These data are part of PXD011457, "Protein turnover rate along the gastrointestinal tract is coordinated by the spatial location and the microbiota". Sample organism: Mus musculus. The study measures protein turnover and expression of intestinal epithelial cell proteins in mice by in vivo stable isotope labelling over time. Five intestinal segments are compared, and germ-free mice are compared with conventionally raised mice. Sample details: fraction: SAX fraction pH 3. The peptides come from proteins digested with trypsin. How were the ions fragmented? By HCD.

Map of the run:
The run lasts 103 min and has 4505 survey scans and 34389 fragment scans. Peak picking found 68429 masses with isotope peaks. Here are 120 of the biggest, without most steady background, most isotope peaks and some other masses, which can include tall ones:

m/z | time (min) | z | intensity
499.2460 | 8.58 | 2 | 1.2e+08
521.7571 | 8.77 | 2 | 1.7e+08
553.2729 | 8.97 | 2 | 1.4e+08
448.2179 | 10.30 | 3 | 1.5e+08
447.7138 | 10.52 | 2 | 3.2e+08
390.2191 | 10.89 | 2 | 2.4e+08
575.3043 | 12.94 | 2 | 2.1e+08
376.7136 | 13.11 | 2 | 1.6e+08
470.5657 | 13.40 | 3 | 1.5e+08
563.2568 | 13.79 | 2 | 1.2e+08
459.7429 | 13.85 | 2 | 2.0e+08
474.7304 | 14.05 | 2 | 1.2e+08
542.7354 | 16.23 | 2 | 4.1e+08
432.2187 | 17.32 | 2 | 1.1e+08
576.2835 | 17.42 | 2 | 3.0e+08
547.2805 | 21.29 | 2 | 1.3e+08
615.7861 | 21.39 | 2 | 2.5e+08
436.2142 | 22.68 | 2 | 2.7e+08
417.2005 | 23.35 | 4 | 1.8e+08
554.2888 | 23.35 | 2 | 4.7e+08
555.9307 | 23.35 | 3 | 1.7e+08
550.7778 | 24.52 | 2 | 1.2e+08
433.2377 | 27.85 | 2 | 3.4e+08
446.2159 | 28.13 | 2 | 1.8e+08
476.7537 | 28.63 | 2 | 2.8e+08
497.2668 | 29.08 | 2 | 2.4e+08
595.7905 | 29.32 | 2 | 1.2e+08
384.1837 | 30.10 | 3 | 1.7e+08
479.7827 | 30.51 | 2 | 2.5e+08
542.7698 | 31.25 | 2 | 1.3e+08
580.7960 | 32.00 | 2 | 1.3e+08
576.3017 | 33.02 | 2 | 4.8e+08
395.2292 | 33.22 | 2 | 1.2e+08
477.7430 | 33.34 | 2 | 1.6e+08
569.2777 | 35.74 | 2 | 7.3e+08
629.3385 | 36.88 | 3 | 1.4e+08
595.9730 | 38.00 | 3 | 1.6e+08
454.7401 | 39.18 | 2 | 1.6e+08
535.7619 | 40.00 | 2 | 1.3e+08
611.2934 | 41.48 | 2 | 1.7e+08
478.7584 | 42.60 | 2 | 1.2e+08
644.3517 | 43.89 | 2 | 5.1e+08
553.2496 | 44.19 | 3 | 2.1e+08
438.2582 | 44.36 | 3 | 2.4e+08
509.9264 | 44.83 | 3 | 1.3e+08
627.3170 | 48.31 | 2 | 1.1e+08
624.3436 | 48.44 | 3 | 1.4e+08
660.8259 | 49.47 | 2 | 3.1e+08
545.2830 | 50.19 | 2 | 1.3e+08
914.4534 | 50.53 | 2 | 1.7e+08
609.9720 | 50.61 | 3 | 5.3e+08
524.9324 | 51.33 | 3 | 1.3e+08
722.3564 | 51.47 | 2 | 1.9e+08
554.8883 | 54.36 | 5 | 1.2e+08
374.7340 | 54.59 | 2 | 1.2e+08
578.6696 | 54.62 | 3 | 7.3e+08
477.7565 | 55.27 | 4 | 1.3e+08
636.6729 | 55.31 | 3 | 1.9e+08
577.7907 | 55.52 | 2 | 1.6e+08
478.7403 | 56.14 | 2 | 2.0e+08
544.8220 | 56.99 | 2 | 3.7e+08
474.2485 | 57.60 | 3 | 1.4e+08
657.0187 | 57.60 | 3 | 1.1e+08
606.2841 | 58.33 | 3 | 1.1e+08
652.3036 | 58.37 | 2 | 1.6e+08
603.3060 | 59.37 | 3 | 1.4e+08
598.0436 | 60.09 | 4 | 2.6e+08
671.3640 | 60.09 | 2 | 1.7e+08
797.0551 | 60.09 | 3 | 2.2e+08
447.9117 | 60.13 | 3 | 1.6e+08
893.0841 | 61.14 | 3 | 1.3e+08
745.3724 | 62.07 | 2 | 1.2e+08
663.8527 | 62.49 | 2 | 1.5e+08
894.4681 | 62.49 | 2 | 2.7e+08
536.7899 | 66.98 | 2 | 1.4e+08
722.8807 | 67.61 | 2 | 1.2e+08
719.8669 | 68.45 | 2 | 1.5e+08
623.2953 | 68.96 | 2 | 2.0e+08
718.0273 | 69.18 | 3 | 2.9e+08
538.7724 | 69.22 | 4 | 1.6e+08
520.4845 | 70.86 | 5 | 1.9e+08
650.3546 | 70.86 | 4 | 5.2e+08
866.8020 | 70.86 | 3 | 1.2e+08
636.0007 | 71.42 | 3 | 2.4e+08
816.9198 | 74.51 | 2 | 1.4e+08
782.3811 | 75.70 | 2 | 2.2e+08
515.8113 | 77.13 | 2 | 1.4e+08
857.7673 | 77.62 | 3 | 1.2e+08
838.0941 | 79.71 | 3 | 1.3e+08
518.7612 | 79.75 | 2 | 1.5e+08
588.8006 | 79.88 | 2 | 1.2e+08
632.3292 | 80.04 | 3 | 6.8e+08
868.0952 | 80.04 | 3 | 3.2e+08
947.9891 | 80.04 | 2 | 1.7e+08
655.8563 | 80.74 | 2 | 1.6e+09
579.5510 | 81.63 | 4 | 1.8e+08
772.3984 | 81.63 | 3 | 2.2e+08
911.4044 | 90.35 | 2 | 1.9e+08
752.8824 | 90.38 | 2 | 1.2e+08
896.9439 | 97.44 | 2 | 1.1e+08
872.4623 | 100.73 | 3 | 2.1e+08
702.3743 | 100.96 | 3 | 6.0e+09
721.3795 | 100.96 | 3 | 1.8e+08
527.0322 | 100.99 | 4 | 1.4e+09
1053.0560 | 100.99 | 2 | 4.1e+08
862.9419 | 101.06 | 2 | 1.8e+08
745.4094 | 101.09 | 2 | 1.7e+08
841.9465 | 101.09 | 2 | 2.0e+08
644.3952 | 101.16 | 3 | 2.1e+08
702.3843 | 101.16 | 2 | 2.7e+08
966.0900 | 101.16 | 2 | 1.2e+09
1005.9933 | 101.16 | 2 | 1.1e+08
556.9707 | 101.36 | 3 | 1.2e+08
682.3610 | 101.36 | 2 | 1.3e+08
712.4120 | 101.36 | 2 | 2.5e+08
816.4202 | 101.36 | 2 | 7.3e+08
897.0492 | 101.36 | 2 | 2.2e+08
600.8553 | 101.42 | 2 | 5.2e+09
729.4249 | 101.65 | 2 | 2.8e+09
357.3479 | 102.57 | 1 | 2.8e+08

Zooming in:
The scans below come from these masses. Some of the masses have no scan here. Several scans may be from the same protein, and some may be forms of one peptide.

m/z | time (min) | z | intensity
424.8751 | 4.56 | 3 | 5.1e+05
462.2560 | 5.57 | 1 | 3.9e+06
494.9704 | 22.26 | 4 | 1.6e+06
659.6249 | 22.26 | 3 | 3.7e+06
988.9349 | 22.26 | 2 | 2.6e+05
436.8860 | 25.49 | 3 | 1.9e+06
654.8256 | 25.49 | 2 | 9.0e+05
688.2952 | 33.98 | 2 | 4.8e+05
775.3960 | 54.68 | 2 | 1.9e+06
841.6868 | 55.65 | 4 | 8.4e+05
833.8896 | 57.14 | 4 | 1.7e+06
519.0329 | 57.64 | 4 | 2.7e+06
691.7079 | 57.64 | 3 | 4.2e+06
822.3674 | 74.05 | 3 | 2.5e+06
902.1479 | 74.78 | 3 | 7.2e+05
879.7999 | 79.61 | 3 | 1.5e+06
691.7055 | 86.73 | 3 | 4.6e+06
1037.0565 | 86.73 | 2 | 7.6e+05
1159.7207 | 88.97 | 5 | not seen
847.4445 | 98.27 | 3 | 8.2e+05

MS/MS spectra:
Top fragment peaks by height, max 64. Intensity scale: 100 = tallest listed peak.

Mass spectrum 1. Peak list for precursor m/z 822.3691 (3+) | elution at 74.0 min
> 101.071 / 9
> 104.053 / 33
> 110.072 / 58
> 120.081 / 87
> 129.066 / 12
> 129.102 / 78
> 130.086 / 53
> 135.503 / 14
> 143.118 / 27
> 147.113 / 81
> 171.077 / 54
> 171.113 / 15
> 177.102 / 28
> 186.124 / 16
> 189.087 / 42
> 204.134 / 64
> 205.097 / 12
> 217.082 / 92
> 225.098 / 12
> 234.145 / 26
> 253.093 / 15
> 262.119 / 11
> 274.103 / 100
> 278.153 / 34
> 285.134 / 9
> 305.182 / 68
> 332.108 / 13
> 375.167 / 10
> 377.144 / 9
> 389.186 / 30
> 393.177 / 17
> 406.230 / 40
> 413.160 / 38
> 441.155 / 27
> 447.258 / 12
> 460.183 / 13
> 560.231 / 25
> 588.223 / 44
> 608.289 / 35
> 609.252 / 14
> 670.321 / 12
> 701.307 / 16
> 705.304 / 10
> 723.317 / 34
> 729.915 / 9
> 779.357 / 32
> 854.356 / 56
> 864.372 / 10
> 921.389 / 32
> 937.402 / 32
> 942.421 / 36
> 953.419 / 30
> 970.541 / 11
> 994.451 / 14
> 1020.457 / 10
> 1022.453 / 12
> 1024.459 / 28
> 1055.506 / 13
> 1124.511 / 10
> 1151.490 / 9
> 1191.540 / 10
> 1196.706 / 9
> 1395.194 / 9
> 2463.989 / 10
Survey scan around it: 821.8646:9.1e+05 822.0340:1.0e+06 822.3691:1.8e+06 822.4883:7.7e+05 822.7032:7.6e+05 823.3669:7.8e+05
Interpretation: TDGFGIDTC(cam)RSMVAVMDSDTTGK selected as M+1
Match confidence: high
What each peak is: 147.113 y1 +K, 204.134 y2 +G, 305.182 y3 +T, 406.230 y4 +T, 608.289 y6 +SD, 723.317 y7 +D, 854.356 y8 +M, 953.419 y9 +V, 1024.459 y10 +A, 937.402 y17++, 1022.453 y19++ +GI, 1124.511 y21++ +GF, 217.082 b2 +TD, 274.103 b3 +G, 129.102 y1-H2O, 130.086 y1-NH3, 186.124 y2-H2O, 705.304 y7-H2O, 460.183 b5-H2O, 189.087 a2, 143.118 internal GI-CO, 171.113 internal GI, 177.102 internal GF-CO, 205.097 internal GF, 262.119 internal GFG, 377.144 internal DGFG, 389.186 internal SMVA, 104.053 immonium M, 120.081 immonium F

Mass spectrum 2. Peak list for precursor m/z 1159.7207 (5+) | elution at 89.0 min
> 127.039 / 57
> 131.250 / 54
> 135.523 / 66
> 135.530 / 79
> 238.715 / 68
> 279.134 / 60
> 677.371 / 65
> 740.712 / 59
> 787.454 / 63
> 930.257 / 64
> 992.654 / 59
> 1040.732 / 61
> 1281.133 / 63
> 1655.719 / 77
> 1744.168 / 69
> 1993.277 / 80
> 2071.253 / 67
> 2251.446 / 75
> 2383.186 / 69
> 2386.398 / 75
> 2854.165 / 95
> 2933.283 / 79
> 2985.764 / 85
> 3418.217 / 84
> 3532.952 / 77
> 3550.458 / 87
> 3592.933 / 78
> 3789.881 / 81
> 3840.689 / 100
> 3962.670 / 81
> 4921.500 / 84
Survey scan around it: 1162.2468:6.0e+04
Interpretation: none found

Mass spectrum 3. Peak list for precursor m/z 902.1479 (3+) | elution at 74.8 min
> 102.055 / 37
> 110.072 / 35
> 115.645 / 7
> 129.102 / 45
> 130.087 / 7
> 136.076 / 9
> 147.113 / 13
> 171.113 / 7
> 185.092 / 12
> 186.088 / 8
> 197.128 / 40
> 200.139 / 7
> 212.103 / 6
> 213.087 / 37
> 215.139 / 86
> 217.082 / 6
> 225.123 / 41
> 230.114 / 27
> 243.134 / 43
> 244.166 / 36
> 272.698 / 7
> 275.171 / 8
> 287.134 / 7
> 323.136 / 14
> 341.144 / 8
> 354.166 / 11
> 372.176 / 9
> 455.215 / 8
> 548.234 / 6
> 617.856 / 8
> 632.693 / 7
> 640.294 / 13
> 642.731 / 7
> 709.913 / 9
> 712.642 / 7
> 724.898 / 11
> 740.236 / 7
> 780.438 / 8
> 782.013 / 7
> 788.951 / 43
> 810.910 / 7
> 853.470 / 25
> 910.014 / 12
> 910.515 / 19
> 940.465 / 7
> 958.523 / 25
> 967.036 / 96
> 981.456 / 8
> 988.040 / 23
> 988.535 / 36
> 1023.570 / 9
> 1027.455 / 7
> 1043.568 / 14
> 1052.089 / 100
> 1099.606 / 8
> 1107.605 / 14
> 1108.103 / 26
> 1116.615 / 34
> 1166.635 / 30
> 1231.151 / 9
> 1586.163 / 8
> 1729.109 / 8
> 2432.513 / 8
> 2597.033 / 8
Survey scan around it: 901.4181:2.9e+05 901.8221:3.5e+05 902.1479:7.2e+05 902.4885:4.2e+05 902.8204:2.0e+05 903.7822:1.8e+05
Interpretation: ELETQGINLEGTIALTRYGGVGRGAK selected as M+1
Match confidence: medium
Lower-ranked matches: ELETQ(deam)GINLEGTIALTRYGGVGRGAK (very low)
What each peak is under the best match: 147.113 y1 +K, 275.171 y3 +GA, 617.856 y12++, 709.913 y14++ +IA, 788.951 y16++ +GT, 853.470 y17++ +E, 910.014 y18++ +L, 967.036 y19++ +N, 1023.570 y20++ +I, 1052.089 y21++ +G, 1166.635 y23++ +TQ, 1231.151 y24++ +E, 243.134 b2 +EL, 372.176 b3 +E, 129.102 y1-H2O, 130.087 y1-NH3, 200.139 y2-H2O, 780.438 y16-NH3++, 958.523 y19-NH3++, 1043.568 y21-NH3++, 1107.605 y22-NH3++, 225.123 b2-H2O, 354.166 b3-H2O, 455.215 b4-H2O, 640.294 b6-H2O, 102.055 a1, 215.139 a2, 171.113 internal GI, 186.088 internal QG, 212.103 internal TQ-H2O, 230.114 internal TQ, 287.134 internal TQG, 136.076 immonium Y, 910.515 y18++ isotope, 1108.103 y22-NH3++ isotope

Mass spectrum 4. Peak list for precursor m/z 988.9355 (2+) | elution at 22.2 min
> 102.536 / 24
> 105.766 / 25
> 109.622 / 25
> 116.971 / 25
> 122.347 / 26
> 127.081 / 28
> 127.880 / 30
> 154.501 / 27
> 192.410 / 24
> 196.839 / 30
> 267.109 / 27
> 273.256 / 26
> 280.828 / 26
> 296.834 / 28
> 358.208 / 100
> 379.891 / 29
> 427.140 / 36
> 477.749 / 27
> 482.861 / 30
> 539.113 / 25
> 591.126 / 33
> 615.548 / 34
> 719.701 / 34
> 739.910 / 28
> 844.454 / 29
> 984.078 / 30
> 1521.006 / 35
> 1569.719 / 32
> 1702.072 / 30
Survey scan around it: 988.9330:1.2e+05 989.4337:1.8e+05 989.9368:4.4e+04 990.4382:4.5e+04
Interpretation: EHC(cam)EEYGRMLQADPNK
Match confidence: low
What each peak is: 358.208 y3 +PNK, 267.109 b2 +EH, 427.140 b3 +C(cam)

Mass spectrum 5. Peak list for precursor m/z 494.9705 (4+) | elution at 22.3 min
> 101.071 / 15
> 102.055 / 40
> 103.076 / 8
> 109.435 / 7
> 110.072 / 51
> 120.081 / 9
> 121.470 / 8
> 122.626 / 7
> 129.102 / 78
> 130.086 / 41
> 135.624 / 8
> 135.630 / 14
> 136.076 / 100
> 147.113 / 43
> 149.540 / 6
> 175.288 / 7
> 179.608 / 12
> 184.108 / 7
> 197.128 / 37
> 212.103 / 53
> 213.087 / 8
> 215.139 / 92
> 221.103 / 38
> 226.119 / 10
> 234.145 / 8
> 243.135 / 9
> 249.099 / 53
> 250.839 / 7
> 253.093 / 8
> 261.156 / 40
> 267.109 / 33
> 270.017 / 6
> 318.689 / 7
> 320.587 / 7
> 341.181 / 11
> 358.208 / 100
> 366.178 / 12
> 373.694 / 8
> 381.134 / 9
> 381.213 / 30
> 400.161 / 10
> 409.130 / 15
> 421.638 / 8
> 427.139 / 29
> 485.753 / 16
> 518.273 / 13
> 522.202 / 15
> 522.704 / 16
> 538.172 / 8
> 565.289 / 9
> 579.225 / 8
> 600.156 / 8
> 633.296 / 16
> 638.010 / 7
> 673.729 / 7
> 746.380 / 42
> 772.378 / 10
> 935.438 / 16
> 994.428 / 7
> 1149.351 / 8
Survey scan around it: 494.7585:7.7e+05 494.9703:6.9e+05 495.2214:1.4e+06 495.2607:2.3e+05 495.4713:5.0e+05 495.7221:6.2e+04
Interpretation: EHC(cam)EEYGRMLQADPNK
Match confidence: fairly high
What each peak is: 147.113 y1 +K, 261.156 y2 +N, 358.208 y3 +P, 179.608 y3++, 565.289 y10++, 267.109 b2 +EH, 427.139 b3 +C(cam), 129.102 y1-H2O, 130.086 y1-NH3, 341.181 y3-NH3, 249.099 b2-H2O, 409.130 b3-H2O, 538.172 b4-H2O, 522.202 b8-H2O++, 102.055 a1, 184.108 internal PN-CO, 212.103 internal PN, 213.087 internal DP, 101.071 immonium Q, 110.072 immonium H, 136.076 immonium Y, 522.704 b8-H2O++ isotope

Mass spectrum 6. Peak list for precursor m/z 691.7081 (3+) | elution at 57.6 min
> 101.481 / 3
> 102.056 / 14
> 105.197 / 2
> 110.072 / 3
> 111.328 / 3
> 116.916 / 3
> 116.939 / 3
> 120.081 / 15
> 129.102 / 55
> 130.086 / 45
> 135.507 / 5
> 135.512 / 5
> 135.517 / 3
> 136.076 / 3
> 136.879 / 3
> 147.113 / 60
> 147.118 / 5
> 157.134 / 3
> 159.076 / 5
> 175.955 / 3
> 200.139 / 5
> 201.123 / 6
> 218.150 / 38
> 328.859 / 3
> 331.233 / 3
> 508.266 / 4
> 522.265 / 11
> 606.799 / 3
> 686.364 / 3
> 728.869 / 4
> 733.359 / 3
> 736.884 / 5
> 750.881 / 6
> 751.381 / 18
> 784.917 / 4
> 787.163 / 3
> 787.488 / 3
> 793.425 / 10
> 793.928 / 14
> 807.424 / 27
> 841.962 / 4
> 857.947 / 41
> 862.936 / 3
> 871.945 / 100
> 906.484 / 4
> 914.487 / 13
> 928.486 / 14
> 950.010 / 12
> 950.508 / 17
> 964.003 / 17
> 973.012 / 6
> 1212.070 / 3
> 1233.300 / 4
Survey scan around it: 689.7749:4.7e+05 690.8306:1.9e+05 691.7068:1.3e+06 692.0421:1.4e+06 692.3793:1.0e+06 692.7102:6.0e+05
Interpretation: ASSEVERQRWVTALELAK
Match confidence: fairly high
What each peak is: 147.113 y1 +K, 218.150 y2 +A, 331.233 y3 +L, 159.076 b2 +AS, 522.265 b9++, 750.881 b13++, 807.424 b14++ +L, 871.945 b15++ +E, 928.486 b16++ +L, 964.003 b17++ +A, 129.102 y1-H2O, 130.086 y1-NH3, 200.139 y2-H2O, 201.123 y2-NH3, 862.936 b15-H2O++, 102.056 immonium E

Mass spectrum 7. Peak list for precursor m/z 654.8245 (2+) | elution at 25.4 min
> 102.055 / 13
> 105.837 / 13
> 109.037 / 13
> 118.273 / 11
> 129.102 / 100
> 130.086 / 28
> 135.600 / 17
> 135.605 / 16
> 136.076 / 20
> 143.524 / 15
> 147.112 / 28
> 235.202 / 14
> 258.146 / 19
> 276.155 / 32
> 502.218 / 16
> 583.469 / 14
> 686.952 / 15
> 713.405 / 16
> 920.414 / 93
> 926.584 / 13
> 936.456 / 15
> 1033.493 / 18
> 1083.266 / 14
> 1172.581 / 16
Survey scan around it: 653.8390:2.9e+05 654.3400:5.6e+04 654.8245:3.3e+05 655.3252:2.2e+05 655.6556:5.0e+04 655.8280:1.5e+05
Interpretation: SERAAFEELEK
Match confidence: fairly high
What each peak is: 147.112 y1 +K, 276.155 y2 +E, 920.414 b8, 1033.493 b9 +L, 129.102 y1-H2O, 130.086 y1-NH3, 258.146 y2-H2O, 102.055 immonium E

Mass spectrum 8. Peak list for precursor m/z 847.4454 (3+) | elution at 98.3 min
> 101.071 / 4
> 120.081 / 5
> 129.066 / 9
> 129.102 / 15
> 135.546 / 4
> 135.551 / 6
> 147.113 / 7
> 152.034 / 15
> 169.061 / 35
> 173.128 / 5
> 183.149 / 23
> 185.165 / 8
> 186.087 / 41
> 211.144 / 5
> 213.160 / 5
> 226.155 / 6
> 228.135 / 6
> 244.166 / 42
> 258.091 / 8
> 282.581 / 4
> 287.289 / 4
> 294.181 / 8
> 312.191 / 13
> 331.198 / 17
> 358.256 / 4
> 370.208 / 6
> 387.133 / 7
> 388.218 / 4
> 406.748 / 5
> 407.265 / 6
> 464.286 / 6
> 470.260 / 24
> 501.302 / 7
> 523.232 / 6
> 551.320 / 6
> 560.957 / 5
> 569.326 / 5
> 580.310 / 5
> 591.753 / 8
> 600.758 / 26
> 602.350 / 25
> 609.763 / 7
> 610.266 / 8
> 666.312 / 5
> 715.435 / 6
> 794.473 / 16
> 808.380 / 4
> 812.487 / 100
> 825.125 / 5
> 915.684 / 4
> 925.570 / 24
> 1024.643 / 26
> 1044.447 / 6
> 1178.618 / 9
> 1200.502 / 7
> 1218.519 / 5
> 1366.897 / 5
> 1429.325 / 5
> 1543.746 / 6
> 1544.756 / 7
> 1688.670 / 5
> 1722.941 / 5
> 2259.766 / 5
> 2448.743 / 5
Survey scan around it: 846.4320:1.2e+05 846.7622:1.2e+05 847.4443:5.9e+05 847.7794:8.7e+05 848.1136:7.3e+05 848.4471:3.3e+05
Interpretation: GQPC(cam)EWRSIDSSIVLPLTLGSPK
Match confidence: high
What each peak is: 147.113 y1 +K, 244.166 y2 +P, 331.198 y3 +S, 388.218 y4 +G, 501.302 y5 +L, 602.350 y6 +T, 715.435 y7 +L, 812.487 y8 +P, 406.748 y8++, 925.570 y9 +L, 1024.643 y10 +V, 186.087 b2 +GQ, 808.380 b14++, 129.102 y1-H2O, 226.155 y2-H2O, 370.208 y4-H2O, 794.473 y8-H2O, 169.061 b2-NH3, 183.149 internal LP-CO, 185.165 internal IV-CO, 211.144 internal LP, 213.160 internal IV, 258.091 internal PC(cam), 294.181 internal PLT-H2O, 312.191 internal PLT, 387.133 internal PC(cam)E, 569.326 internal PLTLGS, 101.071 immonium Q

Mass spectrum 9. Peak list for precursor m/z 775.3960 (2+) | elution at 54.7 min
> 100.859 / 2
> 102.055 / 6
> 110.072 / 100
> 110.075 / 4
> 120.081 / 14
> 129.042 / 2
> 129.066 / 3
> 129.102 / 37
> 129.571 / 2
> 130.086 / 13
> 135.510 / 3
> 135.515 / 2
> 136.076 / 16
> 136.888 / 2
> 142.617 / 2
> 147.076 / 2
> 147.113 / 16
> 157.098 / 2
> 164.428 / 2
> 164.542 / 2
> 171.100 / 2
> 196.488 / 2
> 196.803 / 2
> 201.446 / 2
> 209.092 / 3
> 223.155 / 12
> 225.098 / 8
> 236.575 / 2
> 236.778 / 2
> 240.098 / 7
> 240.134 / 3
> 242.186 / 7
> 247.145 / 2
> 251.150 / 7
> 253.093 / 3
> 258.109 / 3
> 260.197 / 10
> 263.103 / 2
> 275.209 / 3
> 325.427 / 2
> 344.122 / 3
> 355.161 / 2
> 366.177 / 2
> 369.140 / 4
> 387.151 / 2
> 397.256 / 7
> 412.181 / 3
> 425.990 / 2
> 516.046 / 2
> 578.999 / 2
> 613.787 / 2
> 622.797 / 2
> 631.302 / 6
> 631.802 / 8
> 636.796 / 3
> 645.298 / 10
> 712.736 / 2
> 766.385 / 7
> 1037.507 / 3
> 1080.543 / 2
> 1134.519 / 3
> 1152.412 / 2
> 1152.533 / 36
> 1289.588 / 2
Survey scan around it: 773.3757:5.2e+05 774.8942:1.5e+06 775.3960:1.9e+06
Interpretation: EQEFRSIFDHIK selected as M+1
Match confidence: high
What each peak is: 147.113 y1 +K, 260.197 y2 +I, 397.256 y3 +H, 258.109 b2 +EQ, 387.151 b3 +E, 1037.507 b8, 1152.533 b9 +D, 1289.588 b10 +H, 645.298 b10++, 129.102 y1-H2O, 130.086 y1-NH3, 242.186 y2-H2O, 240.098 b2-H2O, 369.140 b3-H2O, 1134.519 b9-H2O, 102.055 a1, 766.385 parent-NH3++, 223.155 internal HI-CO, 225.098 internal DH-CO, 251.150 internal HI, 253.093 internal DH, 263.103 internal FD, 366.177 internal DHI, 110.072 immonium H, 120.081 immonium F

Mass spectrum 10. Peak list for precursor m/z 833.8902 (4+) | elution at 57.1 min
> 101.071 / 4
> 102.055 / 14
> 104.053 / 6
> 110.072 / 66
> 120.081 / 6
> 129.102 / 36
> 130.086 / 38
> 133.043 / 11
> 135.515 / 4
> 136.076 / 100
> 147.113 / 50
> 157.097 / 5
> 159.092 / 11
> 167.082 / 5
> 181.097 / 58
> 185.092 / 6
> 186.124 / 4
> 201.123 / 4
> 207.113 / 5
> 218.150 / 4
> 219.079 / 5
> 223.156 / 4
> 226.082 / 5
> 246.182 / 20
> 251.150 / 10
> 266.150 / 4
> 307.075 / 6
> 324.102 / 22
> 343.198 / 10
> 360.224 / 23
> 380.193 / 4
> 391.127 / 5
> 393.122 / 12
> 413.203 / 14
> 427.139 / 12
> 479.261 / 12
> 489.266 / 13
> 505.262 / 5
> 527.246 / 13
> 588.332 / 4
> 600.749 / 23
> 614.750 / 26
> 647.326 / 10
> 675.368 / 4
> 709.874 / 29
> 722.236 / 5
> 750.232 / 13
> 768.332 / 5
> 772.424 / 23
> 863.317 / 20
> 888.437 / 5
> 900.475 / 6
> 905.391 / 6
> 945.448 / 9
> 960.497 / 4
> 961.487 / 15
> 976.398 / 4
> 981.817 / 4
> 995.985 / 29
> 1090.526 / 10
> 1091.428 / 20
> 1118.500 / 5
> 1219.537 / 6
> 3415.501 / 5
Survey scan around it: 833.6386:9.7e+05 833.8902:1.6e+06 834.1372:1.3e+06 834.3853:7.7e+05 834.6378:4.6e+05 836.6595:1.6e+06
Interpretation: YC(cam)C(cam)EHLLDHITNNQDFRGSAGAPSVENVK selected as M+1
Match confidence: high
What each peak is: 147.113 y1 +K, 246.182 y2 +V, 360.224 y3 +N, 489.266 y4 +E, 588.332 y5 +V, 675.368 y6 +S, 772.424 y7 +P, 900.475 y9 +GA, 709.874 y14++, 888.437 y17++ +NQD, 995.985 y19++ +TN, 324.102 b2 +YC(cam), 750.232 b5 +C(cam)EH, 863.317 b6 +L, 976.398 b7 +L, 1091.428 b8 +D, 614.750 b9++ +H, 129.102 y1-H2O, 130.086 y1-NH3, 343.198 y3-NH3, 722.236 a5, 157.097 internal PS-CO, 167.082 internal PS-H2O, 185.092 internal PS, 223.156 internal HL-CO, 251.150 internal HL, 380.193 internal EHL, 413.203 internal PSVE, 427.139 internal C(cam)EH, 479.261 internal HLLD, 527.246 internal PSVEN, 101.071 immonium Q, 102.055 immonium E, 110.072 immonium H, 120.081 immonium F, 133.043 immonium C(cam), 136.076 immonium Y

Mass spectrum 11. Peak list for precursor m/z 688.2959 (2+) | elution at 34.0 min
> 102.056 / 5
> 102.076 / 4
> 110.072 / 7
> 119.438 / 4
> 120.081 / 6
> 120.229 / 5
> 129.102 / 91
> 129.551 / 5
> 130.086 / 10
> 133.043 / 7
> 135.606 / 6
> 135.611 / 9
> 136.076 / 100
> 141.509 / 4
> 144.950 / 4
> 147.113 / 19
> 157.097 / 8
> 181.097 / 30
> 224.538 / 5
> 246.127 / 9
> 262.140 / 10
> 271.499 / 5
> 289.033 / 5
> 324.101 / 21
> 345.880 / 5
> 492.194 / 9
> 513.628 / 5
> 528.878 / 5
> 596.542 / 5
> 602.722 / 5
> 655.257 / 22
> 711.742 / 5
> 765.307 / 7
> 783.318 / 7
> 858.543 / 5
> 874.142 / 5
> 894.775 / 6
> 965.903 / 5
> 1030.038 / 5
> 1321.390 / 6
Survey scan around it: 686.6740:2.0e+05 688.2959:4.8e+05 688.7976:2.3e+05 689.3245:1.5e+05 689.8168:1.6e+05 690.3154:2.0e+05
Interpretation: GVYC(cam)LQYDDDK
Match confidence: high
What each peak is: 147.113 y1 +K, 262.140 y2 +D, 492.194 y4 +DD, 655.257 y5 +Y, 783.318 y6 +Q, 157.097 b2 +GV, 130.086 y1-NH3, 765.307 y6-H2O, 129.102 a2, 324.101 internal YC(cam), 133.043 immonium C(cam), 136.076 immonium Y

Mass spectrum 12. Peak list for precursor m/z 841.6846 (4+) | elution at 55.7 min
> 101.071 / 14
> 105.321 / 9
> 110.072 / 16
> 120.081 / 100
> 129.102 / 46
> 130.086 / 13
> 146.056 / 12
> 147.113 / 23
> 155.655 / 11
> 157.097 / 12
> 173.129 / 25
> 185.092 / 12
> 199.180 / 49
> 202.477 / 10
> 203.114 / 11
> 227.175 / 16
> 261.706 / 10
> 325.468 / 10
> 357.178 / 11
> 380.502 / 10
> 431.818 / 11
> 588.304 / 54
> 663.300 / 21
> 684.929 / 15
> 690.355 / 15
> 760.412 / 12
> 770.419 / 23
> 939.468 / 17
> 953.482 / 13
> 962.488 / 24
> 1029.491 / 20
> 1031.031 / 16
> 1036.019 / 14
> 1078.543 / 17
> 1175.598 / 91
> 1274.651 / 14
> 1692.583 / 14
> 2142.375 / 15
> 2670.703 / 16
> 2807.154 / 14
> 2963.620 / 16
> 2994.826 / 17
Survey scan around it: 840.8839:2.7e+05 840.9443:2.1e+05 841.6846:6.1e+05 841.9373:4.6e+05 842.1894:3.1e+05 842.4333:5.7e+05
Interpretation: LLGELHNLRDQHLNNSSFVPSTSLQRSGDK selected as M+1
Match confidence: low
Lower-ranked matches: LLGELHNLRDQHLNN(deam)SSFVPSTSLQRSGDK (very low); LLGELHNLRDQHLN(deam)NSSFVPSTSLQRSGDK (very low)
What each peak is under the best match: 147.113 y1 +K, 690.355 y6, 1078.543 y10, 1175.598 y11 +P, 588.304 y11++, 1274.651 y12 +V, 227.175 b2 +LL, 770.419 b13++, 129.102 y1-H2O, 130.086 y1-NH3, 760.412 b7-NH3, 962.488 b17-H2O++, 1036.019 b18-H2O++, 199.180 a2, 157.097 internal PS-CO, 185.092 internal PS, 101.071 immonium Q, 110.072 immonium H, 120.081 immonium F

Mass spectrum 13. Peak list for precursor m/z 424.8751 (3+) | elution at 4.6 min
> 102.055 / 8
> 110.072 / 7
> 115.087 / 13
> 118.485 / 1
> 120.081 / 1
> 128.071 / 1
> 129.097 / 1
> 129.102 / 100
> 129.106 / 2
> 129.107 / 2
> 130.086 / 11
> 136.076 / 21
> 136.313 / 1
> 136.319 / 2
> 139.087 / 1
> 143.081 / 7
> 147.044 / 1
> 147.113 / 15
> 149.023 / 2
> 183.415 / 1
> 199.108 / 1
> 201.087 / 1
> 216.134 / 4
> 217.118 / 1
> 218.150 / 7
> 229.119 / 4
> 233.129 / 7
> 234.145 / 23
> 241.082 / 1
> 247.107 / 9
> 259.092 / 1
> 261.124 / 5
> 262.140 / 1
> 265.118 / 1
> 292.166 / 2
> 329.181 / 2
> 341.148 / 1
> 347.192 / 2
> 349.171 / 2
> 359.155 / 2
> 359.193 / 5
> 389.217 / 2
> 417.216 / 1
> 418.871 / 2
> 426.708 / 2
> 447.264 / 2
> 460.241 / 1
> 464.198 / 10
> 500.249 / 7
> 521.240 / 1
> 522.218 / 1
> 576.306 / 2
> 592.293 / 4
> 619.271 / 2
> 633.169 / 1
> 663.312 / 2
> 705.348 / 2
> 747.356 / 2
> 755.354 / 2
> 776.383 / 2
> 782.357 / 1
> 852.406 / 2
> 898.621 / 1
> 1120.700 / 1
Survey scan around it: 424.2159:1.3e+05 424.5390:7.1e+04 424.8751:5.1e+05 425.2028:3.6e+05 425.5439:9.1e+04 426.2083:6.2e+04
Interpretation: EYKPYKDDSK
Match confidence: high
What each peak is: 147.113 y1 +K, 234.145 y2 +S, 349.171 y3 +D, 464.198 y4 +D, 592.293 y5 +K, 755.354 y6 +Y, 852.406 y7 +P, 426.708 y7++, 129.102 y1-H2O, 130.086 y1-NH3, 216.134 y2-H2O, 217.118 y2-NH3, 500.249 b4-H2O, 663.312 b5-H2O, 102.055 a1, 265.118 a2, 418.871 parent-H2O+++, 359.155 internal KDD, 389.217 internal YKP, 522.218 internal YKDD, 619.271 internal PYKDD, 136.076 immonium Y

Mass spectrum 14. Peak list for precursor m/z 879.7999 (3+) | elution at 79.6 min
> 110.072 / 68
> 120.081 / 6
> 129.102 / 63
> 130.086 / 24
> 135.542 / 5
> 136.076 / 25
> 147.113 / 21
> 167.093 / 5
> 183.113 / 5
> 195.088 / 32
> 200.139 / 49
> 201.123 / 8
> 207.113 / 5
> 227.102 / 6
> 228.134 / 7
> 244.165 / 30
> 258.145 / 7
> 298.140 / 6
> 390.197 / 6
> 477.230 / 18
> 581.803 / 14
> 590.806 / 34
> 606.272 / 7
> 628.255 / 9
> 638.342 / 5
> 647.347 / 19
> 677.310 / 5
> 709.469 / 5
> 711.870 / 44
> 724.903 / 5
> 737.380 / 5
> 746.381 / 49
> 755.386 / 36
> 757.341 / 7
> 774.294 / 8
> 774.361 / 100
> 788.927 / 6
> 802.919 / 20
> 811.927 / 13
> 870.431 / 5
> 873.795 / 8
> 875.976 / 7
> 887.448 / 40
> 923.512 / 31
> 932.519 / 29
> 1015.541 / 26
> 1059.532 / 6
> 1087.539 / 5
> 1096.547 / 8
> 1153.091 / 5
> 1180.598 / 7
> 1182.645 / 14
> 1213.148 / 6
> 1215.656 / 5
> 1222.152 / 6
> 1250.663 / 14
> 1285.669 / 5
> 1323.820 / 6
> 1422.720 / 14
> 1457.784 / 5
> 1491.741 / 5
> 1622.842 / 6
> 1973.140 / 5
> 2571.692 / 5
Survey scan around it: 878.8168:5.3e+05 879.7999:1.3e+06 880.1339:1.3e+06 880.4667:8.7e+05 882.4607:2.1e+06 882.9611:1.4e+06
Interpretation: HGTALQRSLSELESLKLPAESNEK
Match confidence: high
What each peak is: 147.113 y1 +K, 390.197 y3 +NE, 477.230 y4 +S, 606.272 y5 +E, 677.310 y6 +A, 774.361 y7 +P, 887.448 y8 +L, 1015.541 y9 +K, 1215.656 y11 +SL, 1457.784 y13 +LE, 1222.152 y22++, 1250.663 y23++ +G, 195.088 b2 +HG, 1180.598 b11, 590.806 b11++, 647.347 b12++ +L, 1422.720 b13 +E, 711.870 b13++, 755.386 b14++ +S, 1622.842 b15 +L, 811.927 b15++, 875.976 b16++ +K, 932.519 b17++ +L, 129.102 y1-H2O, 130.086 y1-NH3, 258.145 y2-H2O, 757.341 y7-NH3, 1213.148 y22-H2O++, 581.803 b11-H2O++, 638.342 b12-H2O++, 1491.741 b14-H2O, 746.381 b14-H2O++, 802.919 b15-H2O++, 923.512 b17-H2O++, 167.093 a2, 873.795 parent-H2O+++, 183.113 internal SL-H2O, 201.123 internal SL, 298.140 internal PAE, 628.255 internal PAESNE, 110.072 immonium H

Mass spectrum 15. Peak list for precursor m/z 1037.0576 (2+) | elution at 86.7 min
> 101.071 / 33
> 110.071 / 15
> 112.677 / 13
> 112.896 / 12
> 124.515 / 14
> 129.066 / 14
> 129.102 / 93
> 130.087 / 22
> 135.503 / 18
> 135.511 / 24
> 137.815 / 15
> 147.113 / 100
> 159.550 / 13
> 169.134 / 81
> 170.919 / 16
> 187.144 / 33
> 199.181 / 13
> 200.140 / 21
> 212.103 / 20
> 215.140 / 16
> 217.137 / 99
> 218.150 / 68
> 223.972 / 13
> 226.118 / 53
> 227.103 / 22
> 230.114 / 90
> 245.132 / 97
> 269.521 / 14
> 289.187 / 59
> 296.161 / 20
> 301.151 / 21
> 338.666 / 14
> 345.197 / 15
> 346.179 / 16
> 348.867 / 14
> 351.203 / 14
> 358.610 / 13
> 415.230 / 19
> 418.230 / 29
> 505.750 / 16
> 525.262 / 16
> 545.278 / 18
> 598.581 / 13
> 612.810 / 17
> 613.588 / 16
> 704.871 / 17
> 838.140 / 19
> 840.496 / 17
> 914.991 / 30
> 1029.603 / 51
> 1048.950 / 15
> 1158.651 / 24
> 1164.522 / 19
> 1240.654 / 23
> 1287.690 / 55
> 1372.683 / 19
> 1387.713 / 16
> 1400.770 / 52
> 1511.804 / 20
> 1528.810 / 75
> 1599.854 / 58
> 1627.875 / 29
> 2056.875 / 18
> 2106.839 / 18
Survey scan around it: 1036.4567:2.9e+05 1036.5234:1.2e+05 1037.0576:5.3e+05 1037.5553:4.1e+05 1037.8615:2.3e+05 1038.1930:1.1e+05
Interpretation: LMTQAQLEEATRLAVEAAK
Match confidence: high
What each peak is: 147.113 y1 +K, 218.150 y2 +A, 289.187 y3 +A, 418.230 y4 +E, 1029.603 y10, 1158.651 y11 +E, 1287.690 y12 +E, 1400.770 y13 +L, 914.991 y17++, 245.132 b2 +LM, 346.179 b3 +T, 545.278 b5 +QA, 1372.683 b12, 129.102 y1-H2O, 130.087 y1-NH3, 200.140 y2-H2O, 840.496 y8-NH3, 1511.804 y14-NH3, 217.137 a2, 212.103 internal TQ-H2O, 230.114 internal TQ, 301.151 internal TQA, 101.071 immonium Q

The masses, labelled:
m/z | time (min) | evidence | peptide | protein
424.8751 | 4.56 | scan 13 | EYKPYKDDSK | Bclaf1
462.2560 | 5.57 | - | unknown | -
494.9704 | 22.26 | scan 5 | EHC(cam)EEYGRMLQADPNK | Rtcb
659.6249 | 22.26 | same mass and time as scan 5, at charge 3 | EHC(cam)EEYGRMLQADPNK | Rtcb
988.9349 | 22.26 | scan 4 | EHC(cam)EEYGRMLQADPNK (uncertain) | Rtcb, if the peptide is right
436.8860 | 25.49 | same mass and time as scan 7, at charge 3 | SERAAFEELEK | Golga4
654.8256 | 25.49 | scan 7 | SERAAFEELEK | Golga4
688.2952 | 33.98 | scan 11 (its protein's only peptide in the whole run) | GVYC(cam)LQYDDDK | Fbxw11 (rests on one peptide)
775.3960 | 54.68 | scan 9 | EQEFRSIFDHIK selected as M+1 | Bclaf1
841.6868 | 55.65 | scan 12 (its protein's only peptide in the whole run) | LLGELHNLRDQHLNNSSFVPSTSLQRSGDK selected as M+1 (only a guess) | Pcm1, if the peptide is right (rests on one peptide)
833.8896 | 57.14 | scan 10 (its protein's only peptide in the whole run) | YC(cam)C(cam)EHLLDHITNNQDFRGSAGAPSVENVK selected as M+1 | Ppm1a (rests on one peptide)
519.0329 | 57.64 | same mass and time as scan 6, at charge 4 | ASSEVERQRWVTALELAK | Osbp
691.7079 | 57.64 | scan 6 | ASSEVERQRWVTALELAK | Osbp
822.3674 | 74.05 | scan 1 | TDGFGIDTC(cam)RSMVAVMDSDTTGK selected as M+1 | Capns1
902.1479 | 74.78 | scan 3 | ELETQGINLEGTIALTRYGGVGRGAK selected as M+1 (uncertain) | Naaladl1
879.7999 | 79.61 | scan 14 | HGTALQRSLSELESLKLPAESNEK | Osbp
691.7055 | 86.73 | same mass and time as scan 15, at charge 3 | LMTQAQLEEATRLAVEAAK | Mrps22
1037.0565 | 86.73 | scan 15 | LMTQAQLEEATRLAVEAAK | Mrps22
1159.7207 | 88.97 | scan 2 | unknown | -
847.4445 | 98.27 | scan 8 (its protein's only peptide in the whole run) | GQPC(cam)EWRSIDSSIVLPLTLGSPK | Atp13a1 (rests on one peptide)

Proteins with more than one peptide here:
- Scans 6 and 14: 2 peptides of Oxysterol-binding protein 1 (Osbp, Q3B7Z2). These scans cover residues 161-178 and 229-252 of its 805 residues.
- Scans 9 and 13: 2 peptides of Bcl-2-associated transcription factor 1 (Bclaf1, Q8K019). These scans cover residues 580-591 and 730-739 of its 919 residues.